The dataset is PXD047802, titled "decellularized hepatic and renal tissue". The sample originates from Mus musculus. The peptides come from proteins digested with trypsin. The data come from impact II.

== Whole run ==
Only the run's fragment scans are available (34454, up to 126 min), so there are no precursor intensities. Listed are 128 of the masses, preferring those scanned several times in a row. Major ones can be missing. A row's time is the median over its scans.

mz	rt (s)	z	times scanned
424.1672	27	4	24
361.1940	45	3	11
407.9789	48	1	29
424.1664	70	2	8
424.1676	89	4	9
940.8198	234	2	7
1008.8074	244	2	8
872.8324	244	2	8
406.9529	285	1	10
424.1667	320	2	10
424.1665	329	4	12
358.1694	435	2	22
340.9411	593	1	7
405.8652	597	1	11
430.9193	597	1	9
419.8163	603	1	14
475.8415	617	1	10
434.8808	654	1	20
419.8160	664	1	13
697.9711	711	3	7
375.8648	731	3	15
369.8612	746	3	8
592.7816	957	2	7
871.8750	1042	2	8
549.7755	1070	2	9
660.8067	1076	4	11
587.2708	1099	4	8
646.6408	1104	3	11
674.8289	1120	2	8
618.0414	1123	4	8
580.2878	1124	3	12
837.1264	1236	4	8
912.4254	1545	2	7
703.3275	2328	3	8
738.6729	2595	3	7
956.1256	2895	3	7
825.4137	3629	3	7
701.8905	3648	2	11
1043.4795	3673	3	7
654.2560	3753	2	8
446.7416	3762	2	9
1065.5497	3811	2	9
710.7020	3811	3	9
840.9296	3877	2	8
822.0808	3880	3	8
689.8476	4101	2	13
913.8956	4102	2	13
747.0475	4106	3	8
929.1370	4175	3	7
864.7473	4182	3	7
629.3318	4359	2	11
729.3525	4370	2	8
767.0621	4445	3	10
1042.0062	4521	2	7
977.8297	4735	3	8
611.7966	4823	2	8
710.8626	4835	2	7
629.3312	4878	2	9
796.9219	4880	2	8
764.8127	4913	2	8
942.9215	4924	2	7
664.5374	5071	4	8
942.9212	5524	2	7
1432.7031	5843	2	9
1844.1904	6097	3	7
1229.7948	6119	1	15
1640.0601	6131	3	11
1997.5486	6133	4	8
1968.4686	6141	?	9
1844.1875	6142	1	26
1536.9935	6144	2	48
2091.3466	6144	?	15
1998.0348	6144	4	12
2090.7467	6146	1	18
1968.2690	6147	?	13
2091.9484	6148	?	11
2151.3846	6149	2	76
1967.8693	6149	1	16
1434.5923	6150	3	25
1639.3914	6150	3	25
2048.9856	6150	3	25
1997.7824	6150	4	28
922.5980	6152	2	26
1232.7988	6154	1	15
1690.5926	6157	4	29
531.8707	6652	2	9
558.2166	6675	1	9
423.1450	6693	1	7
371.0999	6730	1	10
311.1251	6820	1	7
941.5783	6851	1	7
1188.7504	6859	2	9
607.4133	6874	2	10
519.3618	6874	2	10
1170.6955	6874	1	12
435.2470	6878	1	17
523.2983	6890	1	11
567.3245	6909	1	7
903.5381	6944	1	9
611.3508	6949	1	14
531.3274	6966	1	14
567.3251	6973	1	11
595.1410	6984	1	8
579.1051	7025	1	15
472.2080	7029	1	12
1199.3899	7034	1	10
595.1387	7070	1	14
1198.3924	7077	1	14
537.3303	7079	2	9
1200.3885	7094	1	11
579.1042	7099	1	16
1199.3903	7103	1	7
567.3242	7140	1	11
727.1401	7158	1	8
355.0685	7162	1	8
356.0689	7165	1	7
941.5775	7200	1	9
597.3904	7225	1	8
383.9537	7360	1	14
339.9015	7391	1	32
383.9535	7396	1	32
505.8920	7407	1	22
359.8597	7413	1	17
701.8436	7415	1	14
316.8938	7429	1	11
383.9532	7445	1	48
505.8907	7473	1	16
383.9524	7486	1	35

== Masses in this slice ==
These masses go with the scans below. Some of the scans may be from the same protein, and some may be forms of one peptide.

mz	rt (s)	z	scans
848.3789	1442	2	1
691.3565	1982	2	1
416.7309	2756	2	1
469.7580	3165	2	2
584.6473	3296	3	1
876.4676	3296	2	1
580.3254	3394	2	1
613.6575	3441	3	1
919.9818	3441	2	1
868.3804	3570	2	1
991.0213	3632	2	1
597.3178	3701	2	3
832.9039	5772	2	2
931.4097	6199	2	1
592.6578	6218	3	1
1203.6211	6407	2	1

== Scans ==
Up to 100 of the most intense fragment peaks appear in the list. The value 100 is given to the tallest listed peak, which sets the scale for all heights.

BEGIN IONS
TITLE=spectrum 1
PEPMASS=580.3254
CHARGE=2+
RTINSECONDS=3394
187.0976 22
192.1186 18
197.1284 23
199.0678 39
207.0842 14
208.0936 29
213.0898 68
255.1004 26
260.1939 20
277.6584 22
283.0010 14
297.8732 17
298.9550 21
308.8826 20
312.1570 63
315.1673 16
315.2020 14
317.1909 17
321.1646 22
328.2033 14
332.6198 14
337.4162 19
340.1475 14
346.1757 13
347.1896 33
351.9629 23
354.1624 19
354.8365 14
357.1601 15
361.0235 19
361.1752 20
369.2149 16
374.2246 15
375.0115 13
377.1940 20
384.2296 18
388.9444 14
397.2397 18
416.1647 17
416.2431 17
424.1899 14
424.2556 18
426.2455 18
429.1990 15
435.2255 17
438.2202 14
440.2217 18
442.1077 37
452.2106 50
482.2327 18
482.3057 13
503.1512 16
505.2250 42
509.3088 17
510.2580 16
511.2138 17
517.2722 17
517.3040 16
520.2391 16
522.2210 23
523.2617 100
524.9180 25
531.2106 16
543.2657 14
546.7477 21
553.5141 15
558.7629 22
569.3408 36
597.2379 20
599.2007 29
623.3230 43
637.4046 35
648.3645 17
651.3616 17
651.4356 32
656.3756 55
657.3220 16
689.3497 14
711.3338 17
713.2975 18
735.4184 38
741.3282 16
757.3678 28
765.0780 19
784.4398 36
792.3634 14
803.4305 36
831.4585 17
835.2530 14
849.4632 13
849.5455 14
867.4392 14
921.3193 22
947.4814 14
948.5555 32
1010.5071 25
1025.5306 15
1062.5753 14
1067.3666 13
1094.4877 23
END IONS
Fragment matches: y(5) (523.2617); y(7) (735.4184); y(10) (1062.5753); b(2) (213.0898); b(3) (312.1570); b(6) (637.4046); y(3)-H2O (377.1940); y(8)-NH3 (831.4585); y(8)-NH3++ (416.2431)
Suggested sequence: PDVILVGAGYR
Match confidence: 0.90
From: Basement membrane-specific heparan sulfate proteoglycan core protein (Hspg2, E9PZ16)

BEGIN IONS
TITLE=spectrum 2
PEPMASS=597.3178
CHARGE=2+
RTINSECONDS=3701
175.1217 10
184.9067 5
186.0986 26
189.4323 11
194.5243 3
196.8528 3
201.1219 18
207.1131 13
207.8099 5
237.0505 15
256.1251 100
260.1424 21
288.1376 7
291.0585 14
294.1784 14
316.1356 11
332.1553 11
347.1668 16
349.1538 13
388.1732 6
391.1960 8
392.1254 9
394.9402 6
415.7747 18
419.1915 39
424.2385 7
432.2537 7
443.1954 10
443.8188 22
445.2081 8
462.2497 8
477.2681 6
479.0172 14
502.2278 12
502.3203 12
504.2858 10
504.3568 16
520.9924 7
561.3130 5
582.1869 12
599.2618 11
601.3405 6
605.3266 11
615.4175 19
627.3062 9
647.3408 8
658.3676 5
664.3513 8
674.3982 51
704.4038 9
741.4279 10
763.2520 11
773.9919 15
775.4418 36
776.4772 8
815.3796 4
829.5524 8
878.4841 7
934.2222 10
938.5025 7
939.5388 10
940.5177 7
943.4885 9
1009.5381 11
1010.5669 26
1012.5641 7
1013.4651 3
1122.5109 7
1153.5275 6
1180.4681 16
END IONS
Fragment matches: y(1) (175.1217); y(3) (462.2497); y(4) (561.3130); y(5) (674.3982); y(6) (775.4418); y(7) (938.5025); y(8) (1009.5381); b(3) (256.1251); b(4) (419.1915); b(5)-H2O (502.2278); a(4) (391.1960); internal YTLV (477.2681)
Suggested sequence: SPAYTLVWTR
Match confidence: 0.99
From: Basement membrane-specific heparan sulfate proteoglycan core protein (Hspg2, E9PZ16)

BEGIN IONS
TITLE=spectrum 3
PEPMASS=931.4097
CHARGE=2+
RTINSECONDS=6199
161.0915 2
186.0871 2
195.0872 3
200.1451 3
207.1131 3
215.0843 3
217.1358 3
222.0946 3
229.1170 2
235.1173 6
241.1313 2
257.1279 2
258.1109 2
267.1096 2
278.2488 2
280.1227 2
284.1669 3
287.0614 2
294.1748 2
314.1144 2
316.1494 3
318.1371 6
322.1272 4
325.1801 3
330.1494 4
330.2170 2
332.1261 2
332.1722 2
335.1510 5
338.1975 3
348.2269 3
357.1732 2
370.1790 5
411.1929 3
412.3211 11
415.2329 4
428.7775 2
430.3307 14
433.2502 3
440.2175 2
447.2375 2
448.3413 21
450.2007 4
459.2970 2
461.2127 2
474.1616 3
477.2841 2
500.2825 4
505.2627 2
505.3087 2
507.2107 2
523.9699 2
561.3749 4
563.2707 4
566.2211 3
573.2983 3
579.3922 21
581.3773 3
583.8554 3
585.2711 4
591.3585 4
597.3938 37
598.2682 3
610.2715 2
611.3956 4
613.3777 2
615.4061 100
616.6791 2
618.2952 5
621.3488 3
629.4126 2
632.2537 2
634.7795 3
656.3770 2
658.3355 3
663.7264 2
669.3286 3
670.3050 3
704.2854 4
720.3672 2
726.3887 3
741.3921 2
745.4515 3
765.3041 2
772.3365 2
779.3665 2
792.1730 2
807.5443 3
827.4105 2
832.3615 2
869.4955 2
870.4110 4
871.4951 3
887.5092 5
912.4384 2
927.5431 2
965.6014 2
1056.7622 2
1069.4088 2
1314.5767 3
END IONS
Fragment matches: no ion series assigned
Suggested sequence: unknown

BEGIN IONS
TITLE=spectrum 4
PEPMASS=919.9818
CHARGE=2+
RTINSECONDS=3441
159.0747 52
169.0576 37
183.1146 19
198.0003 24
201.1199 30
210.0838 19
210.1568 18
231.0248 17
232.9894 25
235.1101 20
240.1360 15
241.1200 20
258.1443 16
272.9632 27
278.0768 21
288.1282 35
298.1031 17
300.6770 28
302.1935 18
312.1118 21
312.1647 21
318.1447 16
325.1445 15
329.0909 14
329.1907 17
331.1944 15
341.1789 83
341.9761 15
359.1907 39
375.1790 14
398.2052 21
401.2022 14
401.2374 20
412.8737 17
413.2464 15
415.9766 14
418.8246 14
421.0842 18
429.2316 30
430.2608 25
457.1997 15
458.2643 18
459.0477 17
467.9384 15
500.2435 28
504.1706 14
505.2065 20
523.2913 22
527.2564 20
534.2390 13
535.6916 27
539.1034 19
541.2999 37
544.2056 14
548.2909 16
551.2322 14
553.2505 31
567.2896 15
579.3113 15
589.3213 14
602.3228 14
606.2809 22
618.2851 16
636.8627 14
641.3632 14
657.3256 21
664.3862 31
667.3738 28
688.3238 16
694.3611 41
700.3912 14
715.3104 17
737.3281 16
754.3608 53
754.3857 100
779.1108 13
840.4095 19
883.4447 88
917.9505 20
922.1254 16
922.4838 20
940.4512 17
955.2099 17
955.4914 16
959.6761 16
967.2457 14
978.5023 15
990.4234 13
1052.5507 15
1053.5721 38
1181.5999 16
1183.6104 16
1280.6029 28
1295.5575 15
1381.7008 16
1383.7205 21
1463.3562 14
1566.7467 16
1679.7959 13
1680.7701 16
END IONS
Fragment matches: y(3) (329.1907); y(7) (657.3256); y(8) (754.3857); y(11) (1052.5507); y(12) (1181.5999); y(14) (1381.7008); b(2) (201.1199); b(4) (359.1907); b(5) (458.2643); y(3)-NH3 (312.1647); b(2)-H2O (183.1146); b(4)-H2O (341.1789); a(4) (331.1944); a(5) (430.2608)
Suggested sequence: SISAVSLEVAQPGPSSGPR
Match confidence: 0.70
From: Basement membrane-specific heparan sulfate proteoglycan core protein (Hspg2, E9PZ16), if the peptide is right

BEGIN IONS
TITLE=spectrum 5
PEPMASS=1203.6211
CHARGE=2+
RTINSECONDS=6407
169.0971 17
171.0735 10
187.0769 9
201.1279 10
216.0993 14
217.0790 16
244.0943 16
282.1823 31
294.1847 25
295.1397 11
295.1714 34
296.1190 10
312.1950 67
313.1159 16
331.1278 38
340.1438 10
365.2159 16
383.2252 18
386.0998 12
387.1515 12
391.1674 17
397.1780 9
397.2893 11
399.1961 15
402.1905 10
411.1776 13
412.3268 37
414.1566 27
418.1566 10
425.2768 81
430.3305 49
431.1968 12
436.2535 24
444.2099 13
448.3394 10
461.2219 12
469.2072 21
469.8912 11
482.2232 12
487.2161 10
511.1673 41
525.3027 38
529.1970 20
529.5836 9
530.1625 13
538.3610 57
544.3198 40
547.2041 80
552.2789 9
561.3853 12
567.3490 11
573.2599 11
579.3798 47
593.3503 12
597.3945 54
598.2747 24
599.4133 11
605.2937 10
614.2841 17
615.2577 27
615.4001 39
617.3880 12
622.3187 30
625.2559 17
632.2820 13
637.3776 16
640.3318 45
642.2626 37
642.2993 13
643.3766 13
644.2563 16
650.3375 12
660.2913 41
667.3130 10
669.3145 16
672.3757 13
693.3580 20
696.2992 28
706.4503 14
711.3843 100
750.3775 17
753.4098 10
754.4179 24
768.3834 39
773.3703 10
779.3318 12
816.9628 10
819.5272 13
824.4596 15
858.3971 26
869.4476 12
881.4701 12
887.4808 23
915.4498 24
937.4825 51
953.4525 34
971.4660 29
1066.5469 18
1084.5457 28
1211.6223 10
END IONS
Fragment matches: y(2) (295.1714); b(2) (217.0790); b(3) (331.1278); b(5) (547.2041); b(6) (660.2913); b(8) (858.3971); b(9) (971.4660); b(10) (1084.5457); y(6)-H2O (667.3130); b(3)-H2O (313.1159); b(4)-H2O (414.1566); b(5)-H2O (529.1970); b(5)-NH3 (530.1625); b(6)-H2O (642.2626); b(9)-H2O (953.4525); b(10)-H2O (1066.5469)
Suggested sequence: SENTDIPTLLIPAITAADAGFYL
Match confidence: 0.70
From: Basement membrane-specific heparan sulfate proteoglycan core protein (Hspg2, E9PZ16), if the peptide is right

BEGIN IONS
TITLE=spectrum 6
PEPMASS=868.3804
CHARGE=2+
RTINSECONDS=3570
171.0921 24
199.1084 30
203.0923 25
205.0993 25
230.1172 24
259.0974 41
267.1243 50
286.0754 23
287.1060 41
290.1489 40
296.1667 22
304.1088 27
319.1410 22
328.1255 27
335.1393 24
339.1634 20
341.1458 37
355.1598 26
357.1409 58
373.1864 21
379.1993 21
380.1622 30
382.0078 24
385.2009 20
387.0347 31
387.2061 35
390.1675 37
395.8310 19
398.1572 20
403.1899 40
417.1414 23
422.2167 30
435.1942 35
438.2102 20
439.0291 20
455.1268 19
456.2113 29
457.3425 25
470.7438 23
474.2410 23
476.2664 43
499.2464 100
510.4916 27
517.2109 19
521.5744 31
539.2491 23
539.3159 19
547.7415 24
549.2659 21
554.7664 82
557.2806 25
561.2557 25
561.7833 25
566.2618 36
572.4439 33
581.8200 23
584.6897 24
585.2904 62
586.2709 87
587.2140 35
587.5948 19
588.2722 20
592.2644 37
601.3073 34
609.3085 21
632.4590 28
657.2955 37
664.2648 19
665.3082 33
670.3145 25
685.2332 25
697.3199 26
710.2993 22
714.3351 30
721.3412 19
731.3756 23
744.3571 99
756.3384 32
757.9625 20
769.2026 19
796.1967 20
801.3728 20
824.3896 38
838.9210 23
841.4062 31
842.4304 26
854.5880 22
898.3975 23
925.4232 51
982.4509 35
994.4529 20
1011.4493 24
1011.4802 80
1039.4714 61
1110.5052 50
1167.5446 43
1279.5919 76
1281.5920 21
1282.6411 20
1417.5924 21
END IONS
Fragment matches: y(9) (721.3412); y(11) (925.4232); y(12) (982.4509); y(13) (1039.4714); b(2) (205.0993); b(4) (319.1410); y(16)-NH3++ (657.2955)
Suggested sequence: FGGGSGFSGGGFGGGGFGGGR
Match confidence: 0.85
From: Keratin, type II cytoskeletal 2 epidermal (KRT2, P35908, Homo sapiens) (or a close relative), a common contaminant

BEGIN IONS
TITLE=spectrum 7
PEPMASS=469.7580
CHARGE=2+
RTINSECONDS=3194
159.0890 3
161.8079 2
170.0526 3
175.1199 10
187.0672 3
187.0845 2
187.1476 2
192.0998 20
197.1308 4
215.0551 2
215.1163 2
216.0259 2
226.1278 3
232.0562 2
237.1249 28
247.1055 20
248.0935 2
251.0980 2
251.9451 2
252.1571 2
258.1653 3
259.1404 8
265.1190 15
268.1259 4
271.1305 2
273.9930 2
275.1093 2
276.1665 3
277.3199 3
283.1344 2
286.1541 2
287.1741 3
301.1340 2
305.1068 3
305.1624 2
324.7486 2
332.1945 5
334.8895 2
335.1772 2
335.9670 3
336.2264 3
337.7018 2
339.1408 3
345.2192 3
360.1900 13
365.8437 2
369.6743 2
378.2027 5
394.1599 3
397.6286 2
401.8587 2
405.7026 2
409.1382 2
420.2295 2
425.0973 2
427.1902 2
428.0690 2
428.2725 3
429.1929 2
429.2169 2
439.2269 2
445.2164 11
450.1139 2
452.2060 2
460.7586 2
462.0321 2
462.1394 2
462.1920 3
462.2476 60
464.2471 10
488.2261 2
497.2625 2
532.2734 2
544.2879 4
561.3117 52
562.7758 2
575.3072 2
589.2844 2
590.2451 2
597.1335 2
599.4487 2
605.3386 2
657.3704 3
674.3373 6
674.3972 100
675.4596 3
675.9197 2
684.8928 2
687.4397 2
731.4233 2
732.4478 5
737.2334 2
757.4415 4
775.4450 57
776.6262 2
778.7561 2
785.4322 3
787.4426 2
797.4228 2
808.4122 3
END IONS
Relative to scan 2, this peptide measures about 255.12 Da lighter. Recurring here: that scan's y(1), y(3), y(4), y(5) and y(6).
Fragment matches: y(1) (175.1199); y(2) (276.1665); y(3) (462.2476); y(4) (561.3117); y(5) (674.3972); y(5)++ (337.7018); y(6) (775.4450); b(2) (265.1190); b(3) (378.2027); y(2)-NH3 (259.1404); y(3)-NH3 (445.2164); y(4)-NH3 (544.2879); y(5)-NH3 (657.3704); y(6)-H2O (757.4415); b(2)-H2O (247.1055); b(3)-H2O (360.1900); a(2) (237.1249); prec-H2O++ (460.7586); internal VW (286.1541); immonium W (159.0890)
Suggested sequence: YTLVWTR
Match confidence: 0.99
From: Basement membrane-specific heparan sulfate proteoglycan core protein (Hspg2, E9PZ16)

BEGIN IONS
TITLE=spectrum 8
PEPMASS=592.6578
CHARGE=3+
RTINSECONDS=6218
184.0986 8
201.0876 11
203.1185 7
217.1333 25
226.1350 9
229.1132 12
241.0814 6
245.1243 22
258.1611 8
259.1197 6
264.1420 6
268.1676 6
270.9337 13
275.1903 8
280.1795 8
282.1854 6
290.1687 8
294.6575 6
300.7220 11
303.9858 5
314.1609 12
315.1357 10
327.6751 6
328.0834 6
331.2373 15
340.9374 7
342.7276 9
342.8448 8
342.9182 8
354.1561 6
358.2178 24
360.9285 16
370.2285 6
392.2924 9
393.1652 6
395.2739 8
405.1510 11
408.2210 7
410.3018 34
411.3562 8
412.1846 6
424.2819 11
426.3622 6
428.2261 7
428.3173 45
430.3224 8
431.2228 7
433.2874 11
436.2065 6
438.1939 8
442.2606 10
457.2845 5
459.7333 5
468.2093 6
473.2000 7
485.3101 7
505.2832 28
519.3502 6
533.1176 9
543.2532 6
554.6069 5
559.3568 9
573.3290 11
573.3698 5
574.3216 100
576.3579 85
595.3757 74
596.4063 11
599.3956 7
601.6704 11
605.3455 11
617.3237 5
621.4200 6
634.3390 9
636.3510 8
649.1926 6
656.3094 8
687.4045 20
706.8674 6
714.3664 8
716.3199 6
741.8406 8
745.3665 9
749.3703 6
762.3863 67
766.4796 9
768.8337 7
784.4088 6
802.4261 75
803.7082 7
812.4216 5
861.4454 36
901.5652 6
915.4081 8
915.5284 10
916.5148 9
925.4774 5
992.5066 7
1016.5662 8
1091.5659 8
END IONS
Fragment matches: y(3) (331.2373); y(6) (574.3216); y(7) (687.4045); y(8) (802.4261); y(9) (915.5284); y(12)++ (636.3510); b(2) (245.1243); b(3) (358.2178); b(4) (505.2832); b(6) (762.3863); b(7) (861.4454); y(4)-H2O (442.2606); y(8)-H2O (784.4088); b(6)-NH3 (745.3665); a(2) (217.1333)
Suggested sequence: PFIFQEVIDLGGEAIK
Match confidence: 0.99
From: Pancreatic alpha-amylase 2a5 (Amy2a5, P00688)

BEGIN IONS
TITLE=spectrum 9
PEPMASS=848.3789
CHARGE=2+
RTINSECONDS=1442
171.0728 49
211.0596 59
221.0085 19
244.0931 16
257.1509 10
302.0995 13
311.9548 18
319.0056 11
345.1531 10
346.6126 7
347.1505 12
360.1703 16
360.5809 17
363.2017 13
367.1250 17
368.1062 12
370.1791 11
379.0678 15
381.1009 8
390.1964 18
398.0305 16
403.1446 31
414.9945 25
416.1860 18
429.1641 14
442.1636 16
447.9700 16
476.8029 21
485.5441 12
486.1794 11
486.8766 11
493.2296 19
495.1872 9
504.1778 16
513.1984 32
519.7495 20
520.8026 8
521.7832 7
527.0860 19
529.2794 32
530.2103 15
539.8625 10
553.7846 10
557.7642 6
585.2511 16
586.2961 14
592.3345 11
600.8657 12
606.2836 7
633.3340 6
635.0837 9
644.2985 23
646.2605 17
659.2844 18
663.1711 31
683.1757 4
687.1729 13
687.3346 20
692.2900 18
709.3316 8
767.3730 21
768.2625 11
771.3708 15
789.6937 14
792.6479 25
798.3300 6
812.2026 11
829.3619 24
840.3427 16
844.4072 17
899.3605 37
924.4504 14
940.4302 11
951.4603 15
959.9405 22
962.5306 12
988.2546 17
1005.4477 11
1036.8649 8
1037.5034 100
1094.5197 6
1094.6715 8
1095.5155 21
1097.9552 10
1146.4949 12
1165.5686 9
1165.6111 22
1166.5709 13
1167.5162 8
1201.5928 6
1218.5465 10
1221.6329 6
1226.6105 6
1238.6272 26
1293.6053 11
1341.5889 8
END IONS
Fragment matches: y(5) (529.2794); y(6) (586.2961); y(10) (940.4302); y(11) (1037.5034); y(12) (1094.5197); y(13) (1165.5686); y(15) (1293.6053); b(3) (302.0995); b(4) (403.1446); b(5)-H2O (442.1636); b(6)-H2O (513.1984); y(13) M+1 (1166.5709)
Suggested sequence: DGETGAAGPP[Oxidation]GPSGPAGER
Match confidence: 0.20
Not ruled out: DGETGAAGP[Oxidation]PGPSGPAGER 0.15
The peaks do not settle the modification site.
From: Collagen alpha-1(II) chain (Col2a1, P28481), if the peptide is right

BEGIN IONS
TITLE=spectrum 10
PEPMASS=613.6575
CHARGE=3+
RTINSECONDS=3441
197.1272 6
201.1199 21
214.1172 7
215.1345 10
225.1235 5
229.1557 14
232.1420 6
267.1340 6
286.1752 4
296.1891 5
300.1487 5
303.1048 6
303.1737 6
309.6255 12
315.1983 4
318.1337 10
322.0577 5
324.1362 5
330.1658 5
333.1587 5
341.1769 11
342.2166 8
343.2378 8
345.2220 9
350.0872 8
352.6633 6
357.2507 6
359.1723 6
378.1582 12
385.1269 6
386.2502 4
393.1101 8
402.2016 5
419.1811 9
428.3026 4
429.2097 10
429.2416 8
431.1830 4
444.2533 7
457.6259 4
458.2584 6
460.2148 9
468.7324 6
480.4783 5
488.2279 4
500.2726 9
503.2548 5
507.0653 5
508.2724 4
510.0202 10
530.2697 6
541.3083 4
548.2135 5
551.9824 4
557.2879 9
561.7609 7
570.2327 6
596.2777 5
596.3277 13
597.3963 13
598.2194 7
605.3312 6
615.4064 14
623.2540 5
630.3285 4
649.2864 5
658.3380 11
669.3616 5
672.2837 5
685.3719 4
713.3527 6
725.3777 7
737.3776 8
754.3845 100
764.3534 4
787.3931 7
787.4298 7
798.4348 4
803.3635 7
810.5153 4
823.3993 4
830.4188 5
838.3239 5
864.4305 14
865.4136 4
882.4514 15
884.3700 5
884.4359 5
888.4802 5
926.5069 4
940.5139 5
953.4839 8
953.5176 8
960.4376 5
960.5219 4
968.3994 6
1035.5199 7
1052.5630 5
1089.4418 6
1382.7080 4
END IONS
Fragment matches: y(5) (503.2548); y(8) (754.3845); y(9) (882.4514); y(10) (953.4839); y(11) (1052.5630); b(2) (201.1199); b(5) (458.2584); b(8) (787.4298); y(9)-H2O (864.4305); y(9)-NH3 (865.4136); y(10)-NH3++ (468.7324); y(11)-NH3 (1035.5199); b(4)-H2O (341.1769); internal SLE (330.1658)
Suggested sequence: SISAVSLEVAQPGPSSGPR
Match confidence: 0.90
From: Basement membrane-specific heparan sulfate proteoglycan core protein (Hspg2, E9PZ16)

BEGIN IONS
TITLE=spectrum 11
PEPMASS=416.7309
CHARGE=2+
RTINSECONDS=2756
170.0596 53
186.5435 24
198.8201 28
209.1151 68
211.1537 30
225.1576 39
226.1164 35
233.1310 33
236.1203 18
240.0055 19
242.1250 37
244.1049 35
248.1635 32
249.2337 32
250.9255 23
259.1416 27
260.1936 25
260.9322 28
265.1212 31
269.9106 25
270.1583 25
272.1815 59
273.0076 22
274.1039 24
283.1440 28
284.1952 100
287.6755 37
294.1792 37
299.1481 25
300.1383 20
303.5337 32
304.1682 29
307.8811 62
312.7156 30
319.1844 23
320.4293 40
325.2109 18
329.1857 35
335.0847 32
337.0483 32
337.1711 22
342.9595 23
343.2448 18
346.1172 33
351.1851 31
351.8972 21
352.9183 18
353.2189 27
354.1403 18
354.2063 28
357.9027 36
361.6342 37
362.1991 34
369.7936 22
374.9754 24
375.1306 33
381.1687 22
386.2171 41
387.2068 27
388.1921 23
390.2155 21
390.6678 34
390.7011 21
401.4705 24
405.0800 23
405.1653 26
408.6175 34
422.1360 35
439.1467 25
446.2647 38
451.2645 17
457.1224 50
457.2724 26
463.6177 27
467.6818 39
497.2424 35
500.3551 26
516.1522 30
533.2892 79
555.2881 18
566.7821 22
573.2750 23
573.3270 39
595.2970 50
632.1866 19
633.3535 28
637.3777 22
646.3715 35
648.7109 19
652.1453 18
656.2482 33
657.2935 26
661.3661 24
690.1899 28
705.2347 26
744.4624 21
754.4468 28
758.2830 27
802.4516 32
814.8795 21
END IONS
Fragment matches: y(2) (260.1936); y(4) (446.2647); y(5) (533.2892); y(6) (646.3715); b(3) (387.2068); b(5) (573.2750)
Suggested sequence: WLSADLK
Match confidence: 0.40
From: Ornithine transcarbamylase, mitochondrial (Otc, P11725), if the peptide is right

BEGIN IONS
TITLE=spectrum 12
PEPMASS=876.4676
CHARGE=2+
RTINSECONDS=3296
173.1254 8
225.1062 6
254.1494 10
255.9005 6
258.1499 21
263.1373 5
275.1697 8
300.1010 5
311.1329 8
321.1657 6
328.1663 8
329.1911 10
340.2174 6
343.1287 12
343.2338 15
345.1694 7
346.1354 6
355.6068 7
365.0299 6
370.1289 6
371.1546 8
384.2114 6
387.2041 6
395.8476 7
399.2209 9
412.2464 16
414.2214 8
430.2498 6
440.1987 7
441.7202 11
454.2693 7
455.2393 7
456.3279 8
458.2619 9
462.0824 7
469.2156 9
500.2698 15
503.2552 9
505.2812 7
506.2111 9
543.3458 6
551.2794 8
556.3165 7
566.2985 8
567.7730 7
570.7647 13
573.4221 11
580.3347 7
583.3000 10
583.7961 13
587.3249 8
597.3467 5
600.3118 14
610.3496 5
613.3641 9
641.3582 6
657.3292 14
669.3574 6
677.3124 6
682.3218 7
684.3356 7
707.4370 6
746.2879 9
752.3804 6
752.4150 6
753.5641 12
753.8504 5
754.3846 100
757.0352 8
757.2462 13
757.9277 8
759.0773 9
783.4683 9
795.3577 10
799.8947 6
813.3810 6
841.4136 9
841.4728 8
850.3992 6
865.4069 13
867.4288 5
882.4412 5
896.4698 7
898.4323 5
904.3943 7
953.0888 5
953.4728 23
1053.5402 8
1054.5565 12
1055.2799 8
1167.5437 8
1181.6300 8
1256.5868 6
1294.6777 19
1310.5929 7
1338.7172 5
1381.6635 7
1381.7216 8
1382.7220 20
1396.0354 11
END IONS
Relative to scan 10, the neutral mass is about 87.03 Da lighter. The peaks in common include that scan's y(5), y(8), y(9) and y(10).
Fragment matches: y(3) (329.1911); y(5) (503.2552); y(6) (600.3118); y(7) (657.3292); y(8) (754.3846); y(9) (882.4412); y(9)++ (441.7202); y(10) (953.4728); y(13) (1294.6777); y(14) (1381.7216); b(5) (458.2619); y(9)-NH3 (865.4069); b(3)-H2O (254.1494); a(2) (173.1254)
Suggested sequence: ISAVSLEVAQPGPSSGPR
Match confidence: 0.99
From: Basement membrane-specific heparan sulfate proteoglycan core protein (Hspg2, E9PZ16)

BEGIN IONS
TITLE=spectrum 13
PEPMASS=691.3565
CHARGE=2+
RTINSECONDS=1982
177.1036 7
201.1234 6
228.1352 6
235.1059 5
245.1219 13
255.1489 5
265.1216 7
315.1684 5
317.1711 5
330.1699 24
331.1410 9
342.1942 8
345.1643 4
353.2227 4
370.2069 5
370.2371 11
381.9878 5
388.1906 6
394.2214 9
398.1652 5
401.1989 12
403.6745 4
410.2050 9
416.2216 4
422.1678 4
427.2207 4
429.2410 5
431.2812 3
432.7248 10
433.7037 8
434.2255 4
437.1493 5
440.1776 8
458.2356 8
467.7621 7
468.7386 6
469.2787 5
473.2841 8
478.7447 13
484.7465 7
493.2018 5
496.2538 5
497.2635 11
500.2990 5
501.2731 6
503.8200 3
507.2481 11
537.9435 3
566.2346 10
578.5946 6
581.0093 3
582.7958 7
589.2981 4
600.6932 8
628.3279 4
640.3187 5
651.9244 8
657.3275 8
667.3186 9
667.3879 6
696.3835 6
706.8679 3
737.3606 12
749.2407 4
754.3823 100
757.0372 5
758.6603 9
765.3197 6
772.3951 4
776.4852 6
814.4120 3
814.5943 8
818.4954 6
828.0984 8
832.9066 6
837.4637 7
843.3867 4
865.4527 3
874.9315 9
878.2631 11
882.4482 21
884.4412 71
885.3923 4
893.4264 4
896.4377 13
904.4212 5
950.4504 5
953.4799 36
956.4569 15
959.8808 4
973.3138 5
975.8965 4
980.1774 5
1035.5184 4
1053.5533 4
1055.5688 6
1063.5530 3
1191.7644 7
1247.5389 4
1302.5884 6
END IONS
Against scan 12, the neutral mass is about 370.22 Da lighter. The peaks in common include that scan's y(7), y(8), y(9) and y(10).
Fragment matches: y(4) (416.2216); y(7) (657.3275); y(8) (754.3823); y(9) (882.4482); y(10) (953.4799); b(2) (201.1234); b(3) (330.1699); b(4) (429.2410); b(6) (628.3279); y(2)-NH3 (255.1489); y(8)-NH3 (737.3606); y(9)-H2O++ (432.7248); y(10)-NH3++ (468.7386); y(12)-NH3++ (582.7958); b(11)-H2O (1035.5184)
Suggested sequence: SLEVAQPGPSSGPR
Match confidence: 0.99
From: Basement membrane-specific heparan sulfate proteoglycan core protein (Hspg2, E9PZ16)

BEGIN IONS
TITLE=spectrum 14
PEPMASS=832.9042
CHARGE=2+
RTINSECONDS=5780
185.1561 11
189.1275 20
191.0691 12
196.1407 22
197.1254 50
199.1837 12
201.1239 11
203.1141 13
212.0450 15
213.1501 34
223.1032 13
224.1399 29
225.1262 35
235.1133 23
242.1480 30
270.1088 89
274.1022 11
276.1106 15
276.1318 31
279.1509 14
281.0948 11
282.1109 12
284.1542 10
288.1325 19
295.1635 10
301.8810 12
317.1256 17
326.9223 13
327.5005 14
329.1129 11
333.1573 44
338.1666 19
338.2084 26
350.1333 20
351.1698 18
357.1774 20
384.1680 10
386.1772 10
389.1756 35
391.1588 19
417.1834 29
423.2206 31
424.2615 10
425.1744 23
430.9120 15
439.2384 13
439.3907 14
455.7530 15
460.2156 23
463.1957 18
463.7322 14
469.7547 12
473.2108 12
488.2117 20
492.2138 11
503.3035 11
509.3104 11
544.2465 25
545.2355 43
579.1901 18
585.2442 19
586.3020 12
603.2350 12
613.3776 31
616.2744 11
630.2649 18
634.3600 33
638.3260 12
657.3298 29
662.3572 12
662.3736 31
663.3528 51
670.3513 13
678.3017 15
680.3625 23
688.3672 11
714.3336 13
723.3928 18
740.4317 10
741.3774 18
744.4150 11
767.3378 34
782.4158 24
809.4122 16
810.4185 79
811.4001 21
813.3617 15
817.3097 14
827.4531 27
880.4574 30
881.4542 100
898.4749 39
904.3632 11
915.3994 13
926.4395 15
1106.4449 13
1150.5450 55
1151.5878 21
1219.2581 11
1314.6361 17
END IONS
Fragment matches: y(3) (351.1698); y(7) (767.3378); b(2) (242.1480); b(6) (680.3625); b(7) (827.4531); b(8) (898.4749); b(12) (1314.6361); y(3)-H2O (333.1573); b(2)-H2O (224.1399); b(2)-NH3 (225.1262); b(3)-NH3 (338.2084); b(4)-H2O (424.2615); b(6)-H2O (662.3572); b(6)-NH3 (663.3528); b(7)-NH3 (810.4185); b(8)-H2O (880.4574); b(8)-NH3 (881.4542); b(11)-NH3 (1150.5450); internal PGD (270.1088); internal DFQ (391.1588); internal STHF (473.2108); internal PGDFQ (545.2355)
Suggested sequence: QLISTHFAPGDFQGF
Match confidence: 0.60
From: Basement membrane-specific heparan sulfate proteoglycan core protein (Hspg2, E9PZ16), if the peptide is right

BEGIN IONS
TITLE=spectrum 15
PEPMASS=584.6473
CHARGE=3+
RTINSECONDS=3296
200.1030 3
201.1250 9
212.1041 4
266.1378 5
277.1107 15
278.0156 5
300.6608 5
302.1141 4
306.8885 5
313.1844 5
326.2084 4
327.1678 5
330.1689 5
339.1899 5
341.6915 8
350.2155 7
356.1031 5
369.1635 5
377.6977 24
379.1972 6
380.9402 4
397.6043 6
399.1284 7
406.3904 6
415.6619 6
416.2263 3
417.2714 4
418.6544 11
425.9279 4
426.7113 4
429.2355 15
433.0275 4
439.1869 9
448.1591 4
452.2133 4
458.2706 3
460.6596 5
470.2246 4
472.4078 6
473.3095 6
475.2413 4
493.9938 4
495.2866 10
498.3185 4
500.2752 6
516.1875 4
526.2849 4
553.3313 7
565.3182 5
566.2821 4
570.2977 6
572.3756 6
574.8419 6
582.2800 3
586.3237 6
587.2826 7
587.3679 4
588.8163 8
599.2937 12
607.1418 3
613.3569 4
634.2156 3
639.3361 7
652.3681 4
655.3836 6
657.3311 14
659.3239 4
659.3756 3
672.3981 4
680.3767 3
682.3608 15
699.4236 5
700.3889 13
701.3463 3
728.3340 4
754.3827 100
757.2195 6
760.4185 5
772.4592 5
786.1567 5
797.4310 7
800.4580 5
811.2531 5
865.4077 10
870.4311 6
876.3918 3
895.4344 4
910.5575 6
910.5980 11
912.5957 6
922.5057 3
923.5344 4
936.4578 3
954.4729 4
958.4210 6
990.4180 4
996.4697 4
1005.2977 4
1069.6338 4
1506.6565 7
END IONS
Compared with scan 10, the neutral mass is about 87.03 Da lighter. Shared peaks include that scan's y(8). Shifted by that mass: scan 10's b(8) to 700.3889 (b(7) here), y(5) to 416.2263 (y(4) here).
Fragment matches: y(4) (416.2263); y(6)++ (300.6608); y(7) (657.3311); y(8) (754.3827); y(8)++ (377.6977); b(2) (201.1250); b(7) (700.3889); y(4)-NH3++ (200.1030); y(9)-NH3 (865.4077); y(10)-NH3 (936.4578); y(13)-NH3++ (639.3361); y(14)-H2O++ (682.3608); b(6)-H2O (553.3313); a(7) (672.3981); internal SLE (330.1689); internal VSLE (429.2355)
Suggested sequence: ISAVSLEVAQPGPSSGPR
Match confidence: 0.90
From: Basement membrane-specific heparan sulfate proteoglycan core protein (Hspg2, E9PZ16)

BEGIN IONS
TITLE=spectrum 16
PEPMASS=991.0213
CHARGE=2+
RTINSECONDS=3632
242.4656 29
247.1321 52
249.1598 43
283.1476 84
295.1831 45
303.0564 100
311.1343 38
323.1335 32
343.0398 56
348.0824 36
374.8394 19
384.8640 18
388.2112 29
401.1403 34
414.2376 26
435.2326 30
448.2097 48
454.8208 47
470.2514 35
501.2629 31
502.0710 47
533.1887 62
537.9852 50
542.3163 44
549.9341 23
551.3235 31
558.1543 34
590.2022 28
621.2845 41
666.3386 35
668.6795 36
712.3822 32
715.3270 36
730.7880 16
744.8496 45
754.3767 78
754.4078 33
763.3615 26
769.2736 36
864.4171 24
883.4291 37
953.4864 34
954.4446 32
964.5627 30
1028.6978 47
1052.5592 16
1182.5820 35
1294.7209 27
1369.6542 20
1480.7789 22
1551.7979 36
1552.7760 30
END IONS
Relative to scan 10, the neutral mass is about 142.08 Da heavier. Recurring here: that scan's y(8), y(10) and y(11).
Fragment matches: y(8) (754.3767); y(10) (953.4864); y(11) (1052.5592); y(15) (1480.7789); y(16) (1551.7979); b(6) (501.2629); y(9)-H2O (864.4171)
Suggested sequence: AASISAVSLEVAQPGPSSGPR
Match confidence: 0.90
From: Basement membrane-specific heparan sulfate proteoglycan core protein (Hspg2, E9PZ16)

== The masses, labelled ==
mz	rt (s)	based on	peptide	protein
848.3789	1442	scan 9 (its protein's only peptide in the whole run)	DGETGAAGPP[Oxidation]GPSGPAGER (only a guess)	Col2a1, if the peptide is right (rests on one peptide)
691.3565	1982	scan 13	SLEVAQPGPSSGPR	Hspg2
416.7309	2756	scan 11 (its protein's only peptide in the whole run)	WLSADLK (only a guess)	Otc, if the peptide is right (rests on one peptide)
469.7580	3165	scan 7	YTLVWTR	Hspg2
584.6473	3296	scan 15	ISAVSLEVAQPGPSSGPR	Hspg2
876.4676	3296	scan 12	ISAVSLEVAQPGPSSGPR	Hspg2
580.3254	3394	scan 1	PDVILVGAGYR	Hspg2
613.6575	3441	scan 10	SISAVSLEVAQPGPSSGPR	Hspg2
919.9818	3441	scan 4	SISAVSLEVAQPGPSSGPR (uncertain)	Hspg2, if the peptide is right
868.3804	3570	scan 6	FGGGSGFSGGGFGGGGFGGGR	KRT2 of Homo sapiens (or a close relative), a contaminant
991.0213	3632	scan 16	AASISAVSLEVAQPGPSSGPR	Hspg2
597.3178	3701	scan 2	SPAYTLVWTR	Hspg2
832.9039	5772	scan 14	QLISTHFAPGDFQGF (uncertain)	Hspg2, if the peptide is right
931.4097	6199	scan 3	unlabelled	-
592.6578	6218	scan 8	PFIFQEVIDLGGEAIK	Amy2a5
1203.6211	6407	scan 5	SENTDIPTLLIPAITAADAGFYL (uncertain)	Hspg2, if the peptide is right

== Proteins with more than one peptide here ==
- Scans 1, 2, 7, 10, 12, 13, 15 and 16: 7 peptides of Basement membrane-specific heparan sulfate proteoglycan core protein (Hspg2, E9PZ16). These scans cover residues 633-643, 1503-1523 and 1798-1807 of its 4383 residues. Scans 4, 5 and 14 may belong here too.